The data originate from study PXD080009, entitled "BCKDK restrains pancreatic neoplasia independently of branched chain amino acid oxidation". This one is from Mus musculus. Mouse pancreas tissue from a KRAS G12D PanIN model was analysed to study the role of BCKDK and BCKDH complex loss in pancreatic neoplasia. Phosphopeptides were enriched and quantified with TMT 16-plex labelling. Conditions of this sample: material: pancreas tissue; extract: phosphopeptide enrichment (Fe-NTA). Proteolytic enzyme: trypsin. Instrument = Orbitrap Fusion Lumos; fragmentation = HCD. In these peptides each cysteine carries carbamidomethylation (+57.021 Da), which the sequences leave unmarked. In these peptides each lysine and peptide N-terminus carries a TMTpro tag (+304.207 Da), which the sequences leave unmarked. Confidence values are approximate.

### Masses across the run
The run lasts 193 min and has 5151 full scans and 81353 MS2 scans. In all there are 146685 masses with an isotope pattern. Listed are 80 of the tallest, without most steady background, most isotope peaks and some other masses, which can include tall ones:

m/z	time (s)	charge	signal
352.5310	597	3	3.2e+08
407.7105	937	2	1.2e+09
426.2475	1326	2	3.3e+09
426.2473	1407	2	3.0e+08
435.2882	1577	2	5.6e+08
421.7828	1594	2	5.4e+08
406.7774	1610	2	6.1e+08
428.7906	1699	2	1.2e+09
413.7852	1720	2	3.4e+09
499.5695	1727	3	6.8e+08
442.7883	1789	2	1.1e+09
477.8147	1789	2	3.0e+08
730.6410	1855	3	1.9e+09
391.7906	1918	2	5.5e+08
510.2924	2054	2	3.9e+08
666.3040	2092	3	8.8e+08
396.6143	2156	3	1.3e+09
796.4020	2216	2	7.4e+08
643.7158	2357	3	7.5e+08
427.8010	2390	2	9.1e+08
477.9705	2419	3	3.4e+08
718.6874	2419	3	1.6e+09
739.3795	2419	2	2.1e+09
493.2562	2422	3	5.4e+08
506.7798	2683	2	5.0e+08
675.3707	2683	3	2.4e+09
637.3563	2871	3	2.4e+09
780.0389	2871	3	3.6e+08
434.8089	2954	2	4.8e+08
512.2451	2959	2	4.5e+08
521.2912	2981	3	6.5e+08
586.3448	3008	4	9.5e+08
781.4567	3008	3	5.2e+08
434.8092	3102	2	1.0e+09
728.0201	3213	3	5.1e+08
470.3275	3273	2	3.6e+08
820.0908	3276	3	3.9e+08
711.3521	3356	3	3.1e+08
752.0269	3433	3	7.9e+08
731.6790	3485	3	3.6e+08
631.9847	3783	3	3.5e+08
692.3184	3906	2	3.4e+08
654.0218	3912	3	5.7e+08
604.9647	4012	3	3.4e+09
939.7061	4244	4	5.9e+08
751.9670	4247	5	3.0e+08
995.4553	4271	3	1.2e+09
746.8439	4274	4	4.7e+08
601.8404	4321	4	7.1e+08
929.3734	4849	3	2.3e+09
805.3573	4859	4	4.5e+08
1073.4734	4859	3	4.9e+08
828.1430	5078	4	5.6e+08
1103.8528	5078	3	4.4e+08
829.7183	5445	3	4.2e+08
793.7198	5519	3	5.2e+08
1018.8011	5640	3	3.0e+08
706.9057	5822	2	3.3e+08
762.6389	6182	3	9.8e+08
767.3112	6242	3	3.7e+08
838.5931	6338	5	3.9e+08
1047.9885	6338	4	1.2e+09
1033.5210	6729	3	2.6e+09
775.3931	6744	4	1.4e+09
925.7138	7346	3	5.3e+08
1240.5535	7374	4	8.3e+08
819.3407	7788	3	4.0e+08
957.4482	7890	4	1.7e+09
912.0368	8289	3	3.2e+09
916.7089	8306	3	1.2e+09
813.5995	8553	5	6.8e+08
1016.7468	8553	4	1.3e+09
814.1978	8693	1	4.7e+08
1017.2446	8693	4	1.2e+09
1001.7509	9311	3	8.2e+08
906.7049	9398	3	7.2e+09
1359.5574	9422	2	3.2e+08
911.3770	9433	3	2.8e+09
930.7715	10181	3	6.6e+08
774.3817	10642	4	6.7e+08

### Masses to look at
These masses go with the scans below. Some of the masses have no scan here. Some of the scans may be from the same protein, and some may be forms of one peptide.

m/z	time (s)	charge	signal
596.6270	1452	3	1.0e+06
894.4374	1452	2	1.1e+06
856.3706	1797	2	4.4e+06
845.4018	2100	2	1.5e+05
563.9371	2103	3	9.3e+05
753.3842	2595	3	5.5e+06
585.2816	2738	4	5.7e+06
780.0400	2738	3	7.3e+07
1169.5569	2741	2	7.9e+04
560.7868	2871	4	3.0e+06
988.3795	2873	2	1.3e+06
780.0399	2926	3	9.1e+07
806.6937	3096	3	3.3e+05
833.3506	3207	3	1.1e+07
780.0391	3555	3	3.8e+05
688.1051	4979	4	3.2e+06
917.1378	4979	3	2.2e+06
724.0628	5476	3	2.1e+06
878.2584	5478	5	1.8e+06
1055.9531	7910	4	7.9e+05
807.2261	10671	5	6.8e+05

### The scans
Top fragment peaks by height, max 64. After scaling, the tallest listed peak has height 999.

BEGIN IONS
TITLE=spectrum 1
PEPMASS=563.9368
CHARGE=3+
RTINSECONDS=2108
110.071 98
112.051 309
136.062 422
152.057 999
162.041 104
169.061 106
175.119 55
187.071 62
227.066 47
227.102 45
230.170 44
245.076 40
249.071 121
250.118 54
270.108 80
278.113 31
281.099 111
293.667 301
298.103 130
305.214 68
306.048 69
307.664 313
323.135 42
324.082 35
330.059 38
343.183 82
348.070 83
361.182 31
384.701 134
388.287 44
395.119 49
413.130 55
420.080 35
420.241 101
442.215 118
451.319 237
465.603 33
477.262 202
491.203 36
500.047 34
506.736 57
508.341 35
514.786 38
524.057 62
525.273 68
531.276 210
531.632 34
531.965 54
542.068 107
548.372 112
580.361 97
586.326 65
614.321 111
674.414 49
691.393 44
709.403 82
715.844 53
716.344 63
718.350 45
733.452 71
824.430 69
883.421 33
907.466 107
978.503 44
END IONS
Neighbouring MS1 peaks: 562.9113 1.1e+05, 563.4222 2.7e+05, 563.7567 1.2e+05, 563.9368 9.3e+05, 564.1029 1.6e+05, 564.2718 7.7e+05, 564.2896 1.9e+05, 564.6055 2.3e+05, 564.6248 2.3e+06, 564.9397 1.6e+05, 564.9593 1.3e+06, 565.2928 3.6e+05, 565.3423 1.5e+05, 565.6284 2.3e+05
Ions assigned: 451.319 [y1] | 580.361 [y2] | 709.403 [y3] | 824.430 [y4] | 420.241 [b1] | 477.262 [b2] | 614.321 [b3] | 307.664 [b3 2+] | 343.183 [b4 2+] | 491.203 [b6 2+] | 691.393 [y3-H2O] | 907.466 [y5-H3PO4] | 978.503 [y6-H3PO4] | 384.701 [b5-H3PO4 2+] | 883.421 [b6-H3PO4] | 442.215 [b6-H3PO4 2+] | 506.736 [b7-H3PO4 2+] | 586.326 [a3] | 531.276 [prec-H3PO4 3+] | 110.071 [imm H] | 305.214 [whole tag]
Proposed sequence: DGHAT[Phospho]DEEK
Certainty: near certain, 99%
From: Transforming acidic coiled-coil-containing protein 1 (Tacc1, Q6Y685)

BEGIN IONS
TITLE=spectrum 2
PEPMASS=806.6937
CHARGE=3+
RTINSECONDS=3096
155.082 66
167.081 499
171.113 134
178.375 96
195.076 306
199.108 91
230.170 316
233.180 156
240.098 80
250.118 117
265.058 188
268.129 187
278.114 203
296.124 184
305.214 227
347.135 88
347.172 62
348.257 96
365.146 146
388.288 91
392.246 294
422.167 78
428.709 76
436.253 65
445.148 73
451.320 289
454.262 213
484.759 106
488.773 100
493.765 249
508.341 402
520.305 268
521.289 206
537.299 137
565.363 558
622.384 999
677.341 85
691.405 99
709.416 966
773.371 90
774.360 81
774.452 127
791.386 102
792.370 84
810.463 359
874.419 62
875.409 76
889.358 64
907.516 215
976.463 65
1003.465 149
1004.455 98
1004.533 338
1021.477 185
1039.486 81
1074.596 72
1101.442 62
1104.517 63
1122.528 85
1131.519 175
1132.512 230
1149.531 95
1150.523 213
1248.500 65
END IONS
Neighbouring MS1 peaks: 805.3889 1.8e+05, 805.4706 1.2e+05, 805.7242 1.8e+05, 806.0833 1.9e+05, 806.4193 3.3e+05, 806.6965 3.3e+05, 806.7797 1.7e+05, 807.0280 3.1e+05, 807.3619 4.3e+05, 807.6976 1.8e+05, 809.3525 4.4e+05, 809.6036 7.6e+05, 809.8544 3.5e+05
Ions assigned: 451.320 [y1] | 508.341 [y2] | 565.363 [y3] | 622.384 [y4] | 709.416 [y5] | 810.463 [y6] | 907.516 [y7] | 454.262 [y7 2+] | 392.246 [b1] | 520.305 [b2] | 889.358 [b5] | 691.405 [y5-H2O] | 488.773 [y8-H3PO4 2+] | 537.299 [y9-H3PO4 2+] | 791.386 [b5-H3PO4] | 1021.477 [b7-H3PO4] | 1101.442 [b7-H2O] | 1149.531 [b8-H3PO4] | 171.113 [internal PT-CO] | 199.108 [internal PT] | 265.058 [internal PS[Phospho]] | 305.214 [whole tag]
Proposed sequence: SQS[Phospho]SDTEQPS[Phospho]PTSGGGK
Certainty: toss-up, 45%
Could also be: SQSS[Phospho]DTEQPS[Phospho]PTSGGGK, toss-up, 45%; SQSSDT[Phospho]EQPS[Phospho]PTSGGGK, long shot, 10%
From: Eukaryotic translation initiation factor 4B (Eif4b, Q8BGD9)

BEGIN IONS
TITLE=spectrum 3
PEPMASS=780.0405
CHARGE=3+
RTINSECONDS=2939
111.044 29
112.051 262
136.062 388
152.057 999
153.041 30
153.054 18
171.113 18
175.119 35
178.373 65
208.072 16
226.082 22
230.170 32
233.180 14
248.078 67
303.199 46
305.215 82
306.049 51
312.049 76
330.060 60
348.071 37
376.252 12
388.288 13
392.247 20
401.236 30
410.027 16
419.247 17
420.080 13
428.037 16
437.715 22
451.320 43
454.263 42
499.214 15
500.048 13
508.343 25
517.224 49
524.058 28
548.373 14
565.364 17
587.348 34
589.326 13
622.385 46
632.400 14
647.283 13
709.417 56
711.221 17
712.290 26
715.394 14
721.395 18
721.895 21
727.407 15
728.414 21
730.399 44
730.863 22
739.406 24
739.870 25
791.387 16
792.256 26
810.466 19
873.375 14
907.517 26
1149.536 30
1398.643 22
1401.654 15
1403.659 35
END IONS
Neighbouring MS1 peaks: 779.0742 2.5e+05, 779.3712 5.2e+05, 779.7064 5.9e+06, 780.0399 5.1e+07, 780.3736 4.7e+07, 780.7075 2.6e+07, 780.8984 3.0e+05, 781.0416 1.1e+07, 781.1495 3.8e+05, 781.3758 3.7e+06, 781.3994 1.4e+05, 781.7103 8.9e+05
Ions assigned: 451.320 [y1] | 508.343 [y2] | 565.364 [y3] | 622.385 [y4] | 709.417 [y5] | 810.466 [y6] | 907.517 [y7] | 454.263 [y7 2+] | 392.247 [b1] | 589.326 [b3-H3PO4] | 791.387 [b5-H3PO4] | 1149.536 [b8-H3PO4] | 305.215 [whole tag]
Proposed sequence: SQS[Phospho]SDTEQPSPTSGGGK
Certainty: long shot, 30%
Could also be: SQSSDTEQPS[Phospho]PTSGGGK, long shot, 25%; SQSS[Phospho]DTEQPSPTSGGGK, long shot, 20%; SQSSDT[Phospho]EQPSPTSGGGK, long shot, 10%
From: Eukaryotic translation initiation factor 4B (Eif4b, Q8BGD9)

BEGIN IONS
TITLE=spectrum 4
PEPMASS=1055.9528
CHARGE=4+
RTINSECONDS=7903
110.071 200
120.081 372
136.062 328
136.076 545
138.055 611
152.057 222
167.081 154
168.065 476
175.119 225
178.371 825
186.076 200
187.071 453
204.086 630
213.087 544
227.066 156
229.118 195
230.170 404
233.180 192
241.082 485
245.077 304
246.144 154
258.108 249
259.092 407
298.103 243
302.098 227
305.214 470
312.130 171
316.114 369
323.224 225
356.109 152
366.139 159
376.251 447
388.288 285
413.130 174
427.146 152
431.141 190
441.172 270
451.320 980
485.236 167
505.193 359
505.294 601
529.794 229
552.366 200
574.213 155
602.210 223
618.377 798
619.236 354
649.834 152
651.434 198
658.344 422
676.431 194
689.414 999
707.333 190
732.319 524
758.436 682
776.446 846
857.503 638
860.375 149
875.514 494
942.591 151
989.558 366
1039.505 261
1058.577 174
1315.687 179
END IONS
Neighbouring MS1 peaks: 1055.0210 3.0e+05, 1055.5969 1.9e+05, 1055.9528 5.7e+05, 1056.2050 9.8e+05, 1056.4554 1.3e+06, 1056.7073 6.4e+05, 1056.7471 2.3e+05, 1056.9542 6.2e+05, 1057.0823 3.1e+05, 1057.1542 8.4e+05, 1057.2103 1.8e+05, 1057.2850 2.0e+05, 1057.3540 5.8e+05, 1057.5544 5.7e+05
Ions assigned: 246.144 [y2] | 376.251 [b1] | 505.294 [b2] | 618.377 [b3] | 689.414 [b4] | 776.446 [b5] | 875.514 [b6] | 989.558 [b7] | 229.118 [y2-NH3] | 485.236 [y4-H2O] | 758.436 [b5-H2O] | 857.503 [b6-H2O] | 1058.577 [b8-H3PO4] | 1315.687 [b10-H3PO4] | 298.103 [internal EGE-H2O] | 302.098 [internal DEG] | 316.114 [internal EGE] | 431.141 [internal EDEG] | 505.193 [internal PDYE] | 619.236 [internal PDYEN] | 732.319 [internal PDYENL] | 136.076 [imm Y] | 305.214 [whole tag]
Proposed sequence: AELASVNS[Phospho]QEVEDEGEEEGVDGEEAPDYENLQELN
Certainty: very likely, 90%
From: Linker for activation of T-cells family member 1 (Lat, O54957)

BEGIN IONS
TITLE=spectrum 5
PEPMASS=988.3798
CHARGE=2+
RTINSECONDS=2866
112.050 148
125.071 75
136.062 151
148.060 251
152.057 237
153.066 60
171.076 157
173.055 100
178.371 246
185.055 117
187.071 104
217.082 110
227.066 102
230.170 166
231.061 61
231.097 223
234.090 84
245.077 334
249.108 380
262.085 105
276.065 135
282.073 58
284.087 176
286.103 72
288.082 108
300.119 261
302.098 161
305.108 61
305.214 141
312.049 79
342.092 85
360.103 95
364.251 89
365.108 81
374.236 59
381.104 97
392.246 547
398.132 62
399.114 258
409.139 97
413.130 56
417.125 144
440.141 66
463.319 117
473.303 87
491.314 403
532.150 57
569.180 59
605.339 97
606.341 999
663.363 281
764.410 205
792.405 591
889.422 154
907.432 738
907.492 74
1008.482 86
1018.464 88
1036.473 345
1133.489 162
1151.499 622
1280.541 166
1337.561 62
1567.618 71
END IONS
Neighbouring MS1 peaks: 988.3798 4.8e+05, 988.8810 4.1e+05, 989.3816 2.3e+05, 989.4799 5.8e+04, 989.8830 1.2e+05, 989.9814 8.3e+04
Ions assigned: 148.060 [y1] | 249.108 [y2] | 409.139 [y3] | 392.246 [b1] | 491.314 [b2] | 606.341 [b3] | 663.363 [b4] | 792.405 [b5] | 907.432 [b6] | 1036.473 [b7] | 1151.499 [b8] | 1280.541 [b9] | 1337.561 [b10] | 1567.618 [b12] | 231.097 [y2-H2O] | 473.303 [b2-H2O] | 889.422 [b6-H2O] | 1018.464 [b7-H2O] | 1133.489 [b8-H2O] | 364.251 [a1] | 463.319 [a2] | 764.410 [a5] | 1008.482 [a7] | 173.055 [internal DG] | 187.071 [internal GE] | 217.082 [internal ED-CO] | 227.066 [internal ED-H2O] | 231.061 [internal DD] | 234.090 [internal CT-CO] | 245.077 [internal ED] | 262.085 [internal CT] | 276.065 [internal DC] | 284.087 [internal DGE-H2O] | 288.082 [internal GDD] | 302.098 [internal DGE] | 342.092 [internal DED-H2O] | 360.103 [internal DED] | 417.125 [internal DGED] | 305.214 [whole tag]
Proposed sequence: SVDGEDEDEGDDCTE
Certainty: near certain, 99%
From: Eukaryotic translation initiation factor 4B (Eif4b, Q8BGD9)

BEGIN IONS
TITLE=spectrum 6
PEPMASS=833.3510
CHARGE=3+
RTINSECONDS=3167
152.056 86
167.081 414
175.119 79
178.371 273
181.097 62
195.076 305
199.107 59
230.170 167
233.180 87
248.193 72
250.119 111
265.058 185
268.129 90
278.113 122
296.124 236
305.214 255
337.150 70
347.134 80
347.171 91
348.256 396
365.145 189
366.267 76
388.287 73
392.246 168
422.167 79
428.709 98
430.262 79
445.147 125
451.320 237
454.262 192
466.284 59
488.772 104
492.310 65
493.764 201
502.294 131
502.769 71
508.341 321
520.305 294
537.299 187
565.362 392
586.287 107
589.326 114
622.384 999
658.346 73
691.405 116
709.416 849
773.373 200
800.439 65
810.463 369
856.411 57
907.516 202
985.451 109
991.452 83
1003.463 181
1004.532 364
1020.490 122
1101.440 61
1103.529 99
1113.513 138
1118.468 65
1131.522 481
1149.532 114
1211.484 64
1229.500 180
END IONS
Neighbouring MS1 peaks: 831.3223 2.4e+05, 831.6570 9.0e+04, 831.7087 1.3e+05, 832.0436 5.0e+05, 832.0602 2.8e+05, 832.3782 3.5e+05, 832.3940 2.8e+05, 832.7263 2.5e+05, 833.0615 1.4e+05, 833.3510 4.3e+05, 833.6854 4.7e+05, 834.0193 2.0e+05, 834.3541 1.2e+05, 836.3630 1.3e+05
Ions assigned: 451.320 [y1] | 508.341 [y2] | 565.362 [y3] | 622.384 [y4] | 709.416 [y5] | 810.463 [y6] | 907.516 [y7] | 454.262 [y7 2+] | 586.287 [y9 2+] | 392.246 [b1] | 520.305 [b2] | 691.405 [y5-H2O] | 488.772 [y8-H3PO4 2+] | 537.299 [y9-H3PO4 2+] | 502.294 [b2-H2O] | 589.326 [b3-H3PO4] | 1101.440 [b7-H3PO4] | 1229.500 [b8-H3PO4] | 492.310 [a2] | 181.097 [internal PT-H2O] | 199.107 [internal PT] | 265.058 [internal PS[Phospho]] | 305.214 [whole tag]
Proposed sequence: SQS[Phospho]S[Phospho]DTEQPS[Phospho]PTSGGGK
Certainty: toss-up, 45%
Could also be: SQS[Phospho]SDT[Phospho]EQPS[Phospho]PTSGGGK, long shot, 25%; SQSS[Phospho]DT[Phospho]EQPS[Phospho]PTSGGGK, long shot, 20%
From: Eukaryotic translation initiation factor 4B (Eif4b, Q8BGD9)

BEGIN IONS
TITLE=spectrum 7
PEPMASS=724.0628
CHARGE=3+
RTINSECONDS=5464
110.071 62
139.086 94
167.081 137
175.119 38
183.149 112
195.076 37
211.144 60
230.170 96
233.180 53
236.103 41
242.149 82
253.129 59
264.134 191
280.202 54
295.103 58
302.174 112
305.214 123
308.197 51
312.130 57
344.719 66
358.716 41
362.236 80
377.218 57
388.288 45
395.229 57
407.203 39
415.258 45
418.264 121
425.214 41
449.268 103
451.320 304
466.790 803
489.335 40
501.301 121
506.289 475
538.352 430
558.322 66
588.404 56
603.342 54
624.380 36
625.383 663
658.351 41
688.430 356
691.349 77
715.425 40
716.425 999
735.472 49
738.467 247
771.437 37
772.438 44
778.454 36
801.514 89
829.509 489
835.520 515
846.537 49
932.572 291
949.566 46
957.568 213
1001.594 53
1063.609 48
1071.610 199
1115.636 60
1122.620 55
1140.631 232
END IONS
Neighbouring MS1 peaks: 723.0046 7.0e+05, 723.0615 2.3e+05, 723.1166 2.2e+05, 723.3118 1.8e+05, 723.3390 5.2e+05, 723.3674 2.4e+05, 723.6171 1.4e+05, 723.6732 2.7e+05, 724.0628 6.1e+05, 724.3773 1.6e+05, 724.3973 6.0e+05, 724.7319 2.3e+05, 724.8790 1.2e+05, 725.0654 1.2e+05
Ions assigned: 451.320 [y1] | 538.352 [y2] | 625.383 [y3] | 738.467 [y4] | 835.520 [y5] | 418.264 [y5 2+] | 932.572 [y6] | 466.790 [y6 2+] | 362.236 [b1] | 449.268 [b2] | 506.289 [b3] | 603.342 [b4] | 716.425 [b5] | 829.509 [b6] | 957.568 [b7] | 1071.610 [b8] | 1001.594 [y7-H3PO4] | 501.301 [y7-H3PO4 2+] | 1115.636 [y8-H3PO4] | 558.322 [y8-H3PO4 2+] | 1140.631 [b9-H3PO4] | 688.430 [a5] | 801.514 [a6] | 183.149 [internal PI-CO] | 211.144 [internal PI] | 242.149 [internal LQ] | 308.197 [internal PPL] | 395.229 [internal PPLS] | 305.214 [whole tag]
Proposed sequence: GSGPILQNS[Phospho]PPLSSK
Certainty: near certain, 99%
From: Transforming acidic coiled-coil-containing protein 1 (Tacc1, Q6Y685)

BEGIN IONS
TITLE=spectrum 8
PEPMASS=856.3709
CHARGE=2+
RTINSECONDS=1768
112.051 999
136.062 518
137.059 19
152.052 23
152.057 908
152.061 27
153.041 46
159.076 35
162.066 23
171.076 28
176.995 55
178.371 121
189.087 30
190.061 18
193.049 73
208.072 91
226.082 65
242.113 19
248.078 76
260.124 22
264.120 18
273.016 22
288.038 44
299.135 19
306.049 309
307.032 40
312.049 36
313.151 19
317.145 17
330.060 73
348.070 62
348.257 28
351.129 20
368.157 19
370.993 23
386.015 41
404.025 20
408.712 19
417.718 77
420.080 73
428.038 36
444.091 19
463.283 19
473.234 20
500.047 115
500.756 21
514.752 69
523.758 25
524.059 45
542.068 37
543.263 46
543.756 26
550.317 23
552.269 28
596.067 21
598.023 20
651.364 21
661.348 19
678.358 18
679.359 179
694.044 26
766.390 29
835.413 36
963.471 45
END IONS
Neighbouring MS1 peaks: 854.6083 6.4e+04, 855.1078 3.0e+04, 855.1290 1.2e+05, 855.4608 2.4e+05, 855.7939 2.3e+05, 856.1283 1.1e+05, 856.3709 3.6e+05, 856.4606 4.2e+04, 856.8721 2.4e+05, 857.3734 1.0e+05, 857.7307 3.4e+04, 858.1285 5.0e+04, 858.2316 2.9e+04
Ions assigned: 264.120 [y3] | 463.283 [b2] | 550.317 [b3] | 679.359 [b4] | 766.390 [b5] | 317.145 [y4-H2O] | 661.348 [b4-H2O] | 835.413 [b6-H3PO4] | 963.471 [b7-H3PO4] | 651.364 [a4]
Proposed sequence: TGSESS[Phospho]QTGASATSG
Certainty: likely, 65%
Could also be: TGSESSQTGAS[Phospho]ATSG, long shot, 10%; TGSESSQT[Phospho]GASATSG, long shot, 5%
From: Eukaryotic translation initiation factor 4B (Eif4b, Q8BGD9)

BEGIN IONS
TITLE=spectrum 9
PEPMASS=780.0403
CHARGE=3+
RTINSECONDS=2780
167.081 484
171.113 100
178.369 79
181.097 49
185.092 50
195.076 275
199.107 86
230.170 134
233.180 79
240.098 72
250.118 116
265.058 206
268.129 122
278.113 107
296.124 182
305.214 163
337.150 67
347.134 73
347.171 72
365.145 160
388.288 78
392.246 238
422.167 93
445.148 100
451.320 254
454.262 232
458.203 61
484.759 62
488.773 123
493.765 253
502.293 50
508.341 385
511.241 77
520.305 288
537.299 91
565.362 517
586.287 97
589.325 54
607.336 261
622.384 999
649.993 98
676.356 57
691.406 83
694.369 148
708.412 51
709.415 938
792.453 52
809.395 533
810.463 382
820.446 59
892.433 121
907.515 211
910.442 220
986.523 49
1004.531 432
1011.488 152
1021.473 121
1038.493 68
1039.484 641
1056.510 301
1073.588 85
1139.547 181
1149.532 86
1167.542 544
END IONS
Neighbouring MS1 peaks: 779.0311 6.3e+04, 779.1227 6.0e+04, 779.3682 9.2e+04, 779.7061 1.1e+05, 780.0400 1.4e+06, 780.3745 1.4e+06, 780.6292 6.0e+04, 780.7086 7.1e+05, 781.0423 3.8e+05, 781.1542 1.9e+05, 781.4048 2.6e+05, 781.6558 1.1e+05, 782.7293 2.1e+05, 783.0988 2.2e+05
Ions assigned: 451.320 [y1] | 508.341 [y2] | 565.362 [y3] | 622.384 [y4] | 709.415 [y5] | 810.463 [y6] | 907.515 [y7] | 454.262 [y7 2+] | 586.287 [y9 2+] | 392.246 [b1] | 520.305 [b2] | 607.336 [b3] | 694.369 [b4] | 809.395 [b5] | 910.442 [b6] | 1039.484 [b7] | 1167.542 [b8] | 691.406 [y5-H2O] | 792.453 [y6-H2O] | 1056.510 [y8-H2O] | 488.773 [y8-H3PO4 2+] | 1073.588 [y9-H3PO4] | 537.299 [y9-H3PO4 2+] | 502.293 [b2-H2O] | 589.325 [b3-H2O] | 676.356 [b4-H2O] | 892.433 [b6-H2O] | 1021.473 [b7-H2O] | 1149.532 [b8-H2O] | 1011.488 [a7] | 1139.547 [a8] | 171.113 [internal PT-CO] | 181.097 [internal PT-H2O] | 199.107 [internal PT] | 265.058 [internal PS[Phospho]] | 305.214 [whole tag]
Proposed sequence: SQSSDTEQPS[Phospho]PTSGGGK
Certainty: near certain, 99%
From: Eukaryotic translation initiation factor 4B (Eif4b, Q8BGD9)

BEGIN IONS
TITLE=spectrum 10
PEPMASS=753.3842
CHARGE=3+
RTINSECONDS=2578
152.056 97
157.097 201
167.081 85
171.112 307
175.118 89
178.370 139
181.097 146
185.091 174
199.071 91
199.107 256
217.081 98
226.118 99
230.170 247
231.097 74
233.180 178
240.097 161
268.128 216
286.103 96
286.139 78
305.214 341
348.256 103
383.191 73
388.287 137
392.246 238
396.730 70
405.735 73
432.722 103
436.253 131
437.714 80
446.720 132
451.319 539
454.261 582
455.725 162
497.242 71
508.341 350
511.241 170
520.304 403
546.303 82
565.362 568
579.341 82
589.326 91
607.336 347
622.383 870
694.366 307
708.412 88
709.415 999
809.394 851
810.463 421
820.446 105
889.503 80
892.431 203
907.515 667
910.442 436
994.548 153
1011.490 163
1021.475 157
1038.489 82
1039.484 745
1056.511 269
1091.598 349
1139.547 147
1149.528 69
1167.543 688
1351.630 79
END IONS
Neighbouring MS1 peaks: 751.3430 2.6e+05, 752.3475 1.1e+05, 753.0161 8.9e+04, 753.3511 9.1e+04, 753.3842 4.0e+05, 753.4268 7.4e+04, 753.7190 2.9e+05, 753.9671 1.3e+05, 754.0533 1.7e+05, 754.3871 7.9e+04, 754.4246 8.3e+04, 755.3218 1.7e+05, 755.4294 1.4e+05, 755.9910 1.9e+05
Against scan 9, this peptide measures about 79.97 Da lighter. Recurring here: that scan's y1, y2, y3, y4, y5, y6, y7 and y7 2+. Moved by the same mass, divided by the ion's charge: scan 9's y9 2+ to 546.303.
Ions assigned: 451.319 [y1] | 508.341 [y2] | 565.362 [y3] | 622.383 [y4] | 709.415 [y5] | 810.463 [y6] | 405.735 [y6 2+] | 907.515 [y7] | 454.261 [y7 2+] | 994.548 [y8] | 1091.598 [y9] | 546.303 [y9 2+] | 392.246 [b1] | 520.304 [b2] | 607.336 [b3] | 694.366 [b4] | 809.394 [b5] | 910.442 [b6] | 1039.484 [b7] | 1167.543 [b8] | 1351.630 [b10] | 396.730 [y6-H2O 2+] | 889.503 [y7-H2O] | 589.326 [b3-H2O] | 892.431 [b6-H2O] | 1021.475 [b7-H2O] | 1149.528 [b8-H2O] | 579.341 [a3] | 1011.490 [a7] | 1139.547 [a8] | 157.097 [internal PS-CO] | 167.081 [internal PS-H2O] | 171.112 [internal PT-CO] | 181.097 [internal PT-H2O] | 185.091 [internal PS] | 199.071 [internal DT-H2O] | 199.107 [internal PT] | 217.081 [internal DT] | 226.118 [internal QP] | 231.097 [internal TE] | 268.128 [internal SPT-H2O] | 286.139 [internal SPT] | 383.191 [internal PSPT] | 305.214 [whole tag]
Proposed sequence: SQSSDTEQPSPTSGGGK
Certainty: near certain, 99%
From: Eukaryotic translation initiation factor 4B (Eif4b, Q8BGD9)

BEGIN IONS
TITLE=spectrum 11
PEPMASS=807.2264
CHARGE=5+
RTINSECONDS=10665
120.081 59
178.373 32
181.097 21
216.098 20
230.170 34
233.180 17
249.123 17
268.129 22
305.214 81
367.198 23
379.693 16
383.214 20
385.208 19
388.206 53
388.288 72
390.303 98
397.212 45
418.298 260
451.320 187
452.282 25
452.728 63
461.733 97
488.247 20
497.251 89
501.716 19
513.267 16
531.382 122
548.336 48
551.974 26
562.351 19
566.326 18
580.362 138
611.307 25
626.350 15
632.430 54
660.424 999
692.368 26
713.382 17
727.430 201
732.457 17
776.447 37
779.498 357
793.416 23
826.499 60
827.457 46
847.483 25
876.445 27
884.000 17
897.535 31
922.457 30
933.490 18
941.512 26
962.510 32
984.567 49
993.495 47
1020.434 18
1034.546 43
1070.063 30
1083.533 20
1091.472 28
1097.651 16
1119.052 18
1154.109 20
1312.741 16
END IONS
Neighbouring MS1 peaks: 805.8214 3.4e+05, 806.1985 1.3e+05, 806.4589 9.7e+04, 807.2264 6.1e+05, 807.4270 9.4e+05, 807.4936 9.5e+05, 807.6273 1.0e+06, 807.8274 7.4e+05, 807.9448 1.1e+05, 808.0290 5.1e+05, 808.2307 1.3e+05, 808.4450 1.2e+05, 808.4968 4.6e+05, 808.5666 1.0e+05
Ions assigned: 451.320 [y1] | 580.362 [y2] | 727.430 [y3] | 826.499 [y4] | 897.535 [y5] | 984.567 [y6] | 1097.651 [y7] | 1312.741 [y9] | 452.282 [b1] | 566.326 [b2] | 1020.434 [b6] | 1091.472 [b7] | 876.445 [b10 2+] | 1083.533 [b14 2+] | 1119.052 [b15 2+] | 562.351 [y2-H2O] | 692.368 [b4-H3PO4] | 793.416 [b5-H3PO4] | 922.457 [b6-H3PO4] | 993.495 [b7-H3PO4] | 827.457 [b10-H3PO4 2+] | 884.000 [b11-H3PO4 2+] | 941.512 [b12-H3PO4 2+] | 1034.546 [b14-H3PO4 2+] | 1070.063 [b15-H3PO4 2+] | 385.208 [internal VSPT] | 513.267 [internal PTVSQ] | 626.350 [internal PTVSQL] | 732.457 [internal ALDK] | 776.447 [internal DKLD] | 120.081 [imm F] | 305.214 [whole tag]
Proposed sequence: FNGS[Phospho]TEALDKLDADAVSPTVSQLSAVFEK
Certainty: very likely, 85%
Could also be: FNGST[Phospho]EALDKLDADAVSPTVSQLSAVFEK, long shot, 10%
From: Neurabin-2 (Ppp1r9b, Q6R891)

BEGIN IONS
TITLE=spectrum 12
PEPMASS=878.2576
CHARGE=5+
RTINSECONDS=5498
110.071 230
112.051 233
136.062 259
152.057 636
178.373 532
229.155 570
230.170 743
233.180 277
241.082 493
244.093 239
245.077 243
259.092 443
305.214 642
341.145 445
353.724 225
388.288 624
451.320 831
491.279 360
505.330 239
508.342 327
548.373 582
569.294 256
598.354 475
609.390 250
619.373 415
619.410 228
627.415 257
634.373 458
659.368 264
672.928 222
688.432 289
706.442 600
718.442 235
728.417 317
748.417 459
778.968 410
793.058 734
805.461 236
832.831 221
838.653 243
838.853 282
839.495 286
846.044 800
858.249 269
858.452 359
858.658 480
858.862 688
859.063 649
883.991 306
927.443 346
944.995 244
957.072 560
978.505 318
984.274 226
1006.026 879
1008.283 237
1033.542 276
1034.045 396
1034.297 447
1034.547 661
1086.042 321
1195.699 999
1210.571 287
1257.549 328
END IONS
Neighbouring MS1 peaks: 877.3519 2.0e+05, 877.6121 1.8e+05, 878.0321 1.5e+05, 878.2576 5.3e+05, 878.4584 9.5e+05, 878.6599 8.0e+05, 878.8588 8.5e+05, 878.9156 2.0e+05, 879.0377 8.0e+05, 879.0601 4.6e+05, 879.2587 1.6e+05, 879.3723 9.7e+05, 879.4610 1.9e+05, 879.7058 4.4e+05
Ions assigned: 229.155 [y2] | 569.294 [y5] | 1195.699 [y8] | 598.354 [y8 2+] | 957.072 [y12 2+] | 505.330 [b2] | 634.373 [b3] | 748.417 [b4] | 978.505 [b6] | 883.991 [b10 2+] | 1006.026 [b12 2+] | 1086.042 [b13 2+] | 858.658 [prec-H3PO4 5+] | 341.145 [internal PDQ] | 627.415 [internal KPP] | 718.442 [internal PTSK] | 839.495 [internal PPKPD] | 110.071 [imm H] | 305.214 [whole tag] | 858.862 [prec-H3PO4 5+ isotope] | 859.063 [prec-H3PO4 5+ 2nd isotope]
Proposed sequence: SLENETLNKEEDCHS[Phospho]PTSKPPKPDQPL
Certainty: very likely, 85%
From: Eukaryotic translation initiation factor 4B (Eif4b, Q8BGD9)

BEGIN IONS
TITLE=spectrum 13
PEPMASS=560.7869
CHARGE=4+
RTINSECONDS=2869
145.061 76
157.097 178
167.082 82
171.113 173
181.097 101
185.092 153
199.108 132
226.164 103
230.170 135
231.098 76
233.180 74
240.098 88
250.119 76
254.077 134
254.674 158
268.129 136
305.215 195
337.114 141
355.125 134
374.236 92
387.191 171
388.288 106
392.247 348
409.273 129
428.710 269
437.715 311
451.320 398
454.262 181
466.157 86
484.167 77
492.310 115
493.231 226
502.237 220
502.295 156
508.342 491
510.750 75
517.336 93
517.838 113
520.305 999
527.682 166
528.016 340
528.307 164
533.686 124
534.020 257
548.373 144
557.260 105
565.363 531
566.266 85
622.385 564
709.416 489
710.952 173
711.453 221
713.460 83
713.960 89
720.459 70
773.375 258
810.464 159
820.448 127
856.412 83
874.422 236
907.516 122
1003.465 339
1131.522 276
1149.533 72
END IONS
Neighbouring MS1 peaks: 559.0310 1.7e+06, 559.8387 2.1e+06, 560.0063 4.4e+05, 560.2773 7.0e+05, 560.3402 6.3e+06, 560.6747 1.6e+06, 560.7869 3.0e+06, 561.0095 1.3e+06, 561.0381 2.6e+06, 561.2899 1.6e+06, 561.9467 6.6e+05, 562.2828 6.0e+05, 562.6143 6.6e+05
Ions assigned: 451.320 [y1] | 226.164 [y1 2+] | 508.342 [y2] | 254.674 [y2 2+] | 565.363 [y3] | 622.385 [y4] | 709.416 [y5] | 810.464 [y6] | 907.516 [y7] | 454.262 [y7 2+] | 392.247 [b1] | 520.305 [b2] | 1149.533 [b8] | 502.295 [b2-H2O] | 773.375 [b5-H2O] | 874.422 [b6-H2O] | 1003.465 [b7-H2O] | 1131.522 [b8-H2O] | 492.310 [a2] | 145.061 [internal SG] | 157.097 [internal PS-CO] | 167.082 [internal PS-H2O] | 171.113 [internal PT-CO] | 181.097 [internal PT-H2O] | 185.092 [internal PS] | 199.108 [internal PT] | 231.098 [internal TE] | 305.215 [whole tag]
Proposed sequence: SQS[Dehydrated]SDTEQPSPTSGGGK
Certainty: toss-up, 40%
Could also be: SQSS[Dehydrated]DTEQPSPTSGGGK, toss-up, 40%; SQSSD[Dehydrated]TEQPSPTSGGGK, long shot, 5%
From: Eukaryotic translation initiation factor 4B (Eif4b, Q8BGD9)

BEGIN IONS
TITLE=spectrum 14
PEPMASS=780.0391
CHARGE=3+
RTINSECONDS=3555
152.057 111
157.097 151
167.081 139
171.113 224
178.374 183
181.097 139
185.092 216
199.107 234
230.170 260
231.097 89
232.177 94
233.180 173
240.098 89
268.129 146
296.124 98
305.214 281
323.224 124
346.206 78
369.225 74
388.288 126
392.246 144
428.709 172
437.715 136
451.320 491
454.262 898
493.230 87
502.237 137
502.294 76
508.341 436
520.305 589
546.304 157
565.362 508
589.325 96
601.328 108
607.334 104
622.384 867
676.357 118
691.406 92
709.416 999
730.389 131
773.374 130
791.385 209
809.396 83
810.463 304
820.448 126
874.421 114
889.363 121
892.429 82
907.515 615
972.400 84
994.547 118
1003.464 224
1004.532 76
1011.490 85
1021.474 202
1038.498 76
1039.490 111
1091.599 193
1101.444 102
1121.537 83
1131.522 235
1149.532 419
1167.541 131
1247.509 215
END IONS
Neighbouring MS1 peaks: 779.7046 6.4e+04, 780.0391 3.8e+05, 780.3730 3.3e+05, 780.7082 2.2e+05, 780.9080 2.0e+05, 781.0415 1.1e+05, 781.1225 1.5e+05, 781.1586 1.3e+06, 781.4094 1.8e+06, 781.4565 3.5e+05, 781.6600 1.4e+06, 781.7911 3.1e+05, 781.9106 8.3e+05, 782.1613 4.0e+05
Same precursor as scan 9, but 13 min later. A modification may sit on another residue here, which would move the fragments between the two sites. The peaks in common include that scan's y1, y2, y3, y4, y5, y6, y7 and y7 2+.
Ions assigned: 451.320 [y1] | 508.341 [y2] | 565.362 [y3] | 622.384 [y4] | 709.416 [y5] | 810.463 [y6] | 907.515 [y7] | 454.262 [y7 2+] | 994.547 [y8] | 1091.599 [y9] | 546.304 [y9 2+] | 392.246 [b1] | 520.305 [b2] | 607.334 [b3] | 889.363 [b5] | 1247.509 [b8] | 691.406 [y5-H2O] | 346.206 [y5-H2O 2+] | 601.328 [y10-H2O 2+] | 502.294 [b2-H2O] | 589.325 [b3-H2O] | 676.357 [b4-H3PO4] | 791.385 [b5-H3PO4] | 892.429 [b6-H3PO4] | 972.400 [b6-H2O] | 1021.474 [b7-H3PO4] | 1101.444 [b7-H2O] | 1149.532 [b8-H3PO4] | 157.097 [internal PS-CO] | 167.081 [internal PS-H2O] | 171.113 [internal PT-CO] | 181.097 [internal PT-H2O] | 185.092 [internal PS] | 199.107 [internal PT] | 231.097 [internal TE] | 305.214 [whole tag]
Proposed sequence: SQSS[Phospho]DTEQPSPTSGGGK
Certainty: very likely, 90%
Could also be: SQS[Phospho]SDTEQPSPTSGGGK, long shot, 5%
From: Eukaryotic translation initiation factor 4B (Eif4b, Q8BGD9)

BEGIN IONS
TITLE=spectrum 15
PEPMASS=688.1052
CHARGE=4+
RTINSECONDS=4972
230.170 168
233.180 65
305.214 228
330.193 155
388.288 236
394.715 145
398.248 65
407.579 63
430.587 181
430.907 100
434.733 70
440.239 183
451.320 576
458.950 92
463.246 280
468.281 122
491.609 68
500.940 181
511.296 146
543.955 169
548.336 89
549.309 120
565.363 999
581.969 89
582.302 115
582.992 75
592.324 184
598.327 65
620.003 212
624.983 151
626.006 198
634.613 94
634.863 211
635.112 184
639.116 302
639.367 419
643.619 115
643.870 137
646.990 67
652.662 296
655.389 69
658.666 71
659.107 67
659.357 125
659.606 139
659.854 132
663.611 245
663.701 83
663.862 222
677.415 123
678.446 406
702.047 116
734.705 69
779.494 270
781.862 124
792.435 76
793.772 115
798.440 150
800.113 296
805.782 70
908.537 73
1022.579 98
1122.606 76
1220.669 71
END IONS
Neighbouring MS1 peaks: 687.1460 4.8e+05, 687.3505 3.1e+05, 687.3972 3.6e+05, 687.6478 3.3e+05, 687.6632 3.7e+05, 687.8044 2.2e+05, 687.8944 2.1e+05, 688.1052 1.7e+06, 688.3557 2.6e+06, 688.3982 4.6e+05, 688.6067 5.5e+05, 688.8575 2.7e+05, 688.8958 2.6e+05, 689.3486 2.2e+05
Ions assigned: 451.320 [y1] | 565.363 [y2] | 678.446 [y3] | 779.494 [y4] | 908.537 [y5] | 1022.579 [y6] | 659.854 [b5 2+] | 440.239 [b5 3+] | 548.336 [y2-NH3] | 330.193 [b3-H3PO4 2+] | 394.715 [b4-H3PO4 2+] | 663.611 [prec-H3PO4 4+] | 305.214 [whole tag] | 663.862 [prec-H3PO4 4+ isotope]
Proposed sequence: RES[Phospho]EKS[Phospho]LENETLNK
Certainty: near certain, 99%
From: Eukaryotic translation initiation factor 4B (Eif4b, Q8BGD9)

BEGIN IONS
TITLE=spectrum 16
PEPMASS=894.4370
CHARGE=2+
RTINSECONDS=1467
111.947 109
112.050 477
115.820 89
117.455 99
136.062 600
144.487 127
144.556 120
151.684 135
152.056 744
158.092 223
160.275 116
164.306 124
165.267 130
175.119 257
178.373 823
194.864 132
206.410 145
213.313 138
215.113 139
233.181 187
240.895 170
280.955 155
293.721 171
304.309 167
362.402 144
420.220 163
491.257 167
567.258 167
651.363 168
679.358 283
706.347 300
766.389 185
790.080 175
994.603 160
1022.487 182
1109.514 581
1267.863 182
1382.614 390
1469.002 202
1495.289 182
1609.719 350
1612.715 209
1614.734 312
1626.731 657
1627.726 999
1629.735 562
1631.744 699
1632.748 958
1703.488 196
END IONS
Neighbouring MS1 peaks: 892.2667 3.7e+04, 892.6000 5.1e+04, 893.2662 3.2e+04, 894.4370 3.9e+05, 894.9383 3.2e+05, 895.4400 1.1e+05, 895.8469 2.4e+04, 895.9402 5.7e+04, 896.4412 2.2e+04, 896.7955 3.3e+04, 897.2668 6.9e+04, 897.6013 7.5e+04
Ions assigned: 175.119 [y1] | 420.220 [y4] | 491.257 [y5] | 706.347 [y8] | 1022.487 [y11] | 1109.514 [y12] | 1382.614 [y15] | 679.358 [b4] | 766.389 [b5] | 158.092 [y1-NH3] | 215.113 [y2-NH3] | 651.363 [a4]
Proposed sequence: TGSESSQTGASATSGR
Certainty: very likely, 90%
From: Eukaryotic translation initiation factor 4B (Eif4b, Q8BGD9)

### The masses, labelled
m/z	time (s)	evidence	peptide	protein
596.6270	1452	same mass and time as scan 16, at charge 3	TGSESSQTGASATSGR	Eif4b
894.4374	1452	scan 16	TGSESSQTGASATSGR	Eif4b
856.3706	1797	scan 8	TGSESS[Phospho]QTGASATSG (site uncertain)	Eif4b
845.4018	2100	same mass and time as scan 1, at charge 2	DGHAT[Phospho]DEEK	Tacc1
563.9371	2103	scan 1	DGHAT[Phospho]DEEK	Tacc1
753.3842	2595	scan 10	SQSSDTEQPSPTSGGGK	Eif4b
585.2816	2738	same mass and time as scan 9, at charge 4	SQSSDTEQPS[Phospho]PTSGGGK	Eif4b
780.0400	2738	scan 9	SQSSDTEQPS[Phospho]PTSGGGK	Eif4b
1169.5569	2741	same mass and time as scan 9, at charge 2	SQSSDTEQPS[Phospho]PTSGGGK	Eif4b
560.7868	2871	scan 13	SQS[Dehydrated]SDTEQPSPTSGGGK (site uncertain)	Eif4b
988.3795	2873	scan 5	SVDGEDEDEGDDCTE	Eif4b
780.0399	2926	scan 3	SQS[Phospho]SDTEQPSPTSGGGK (site uncertain)	Eif4b
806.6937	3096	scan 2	SQS[Phospho]SDTEQPS[Phospho]PTSGGGK (site uncertain)	Eif4b
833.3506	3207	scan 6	SQS[Phospho]S[Phospho]DTEQPS[Phospho]PTSGGGK (site uncertain)	Eif4b
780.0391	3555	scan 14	SQSS[Phospho]DTEQPSPTSGGGK (site uncertain)	Eif4b
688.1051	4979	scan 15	RES[Phospho]EKS[Phospho]LENETLNK	Eif4b
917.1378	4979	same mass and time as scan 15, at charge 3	RES[Phospho]EKS[Phospho]LENETLNK	Eif4b
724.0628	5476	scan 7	GSGPILQNS[Phospho]PPLSSK	Tacc1
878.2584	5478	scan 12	SLENETLNKEEDCHS[Phospho]PTSKPPKPDQPL	Eif4b
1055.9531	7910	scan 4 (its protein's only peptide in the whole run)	AELASVNS[Phospho]QEVEDEGEEEGVDGEEAPDYENLQELN	Lat (rests on one peptide)
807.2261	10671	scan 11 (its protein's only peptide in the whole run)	FNGS[Phospho]TEALDKLDADAVSPTVSQLSAVFEK (site uncertain)	Ppp1r9b (rests on one peptide)

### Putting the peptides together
- Scans 1 and 7: 2 peptides of Transforming acidic coiled-coil-containing protein 1 (Tacc1, Q6Y685). These scans cover residues 393-407 and 497-505 of its 774 residues.
- Scans 2, 3, 5, 6, 8, 9, 10, 12, 13, 14, 15 and 16: 6 peptides of Eukaryotic translation initiation factor 4B (Eif4b, Q8BGD9). These scans cover residues 420-435, 440-471, 495-511 and 597-611 of its 611 residues.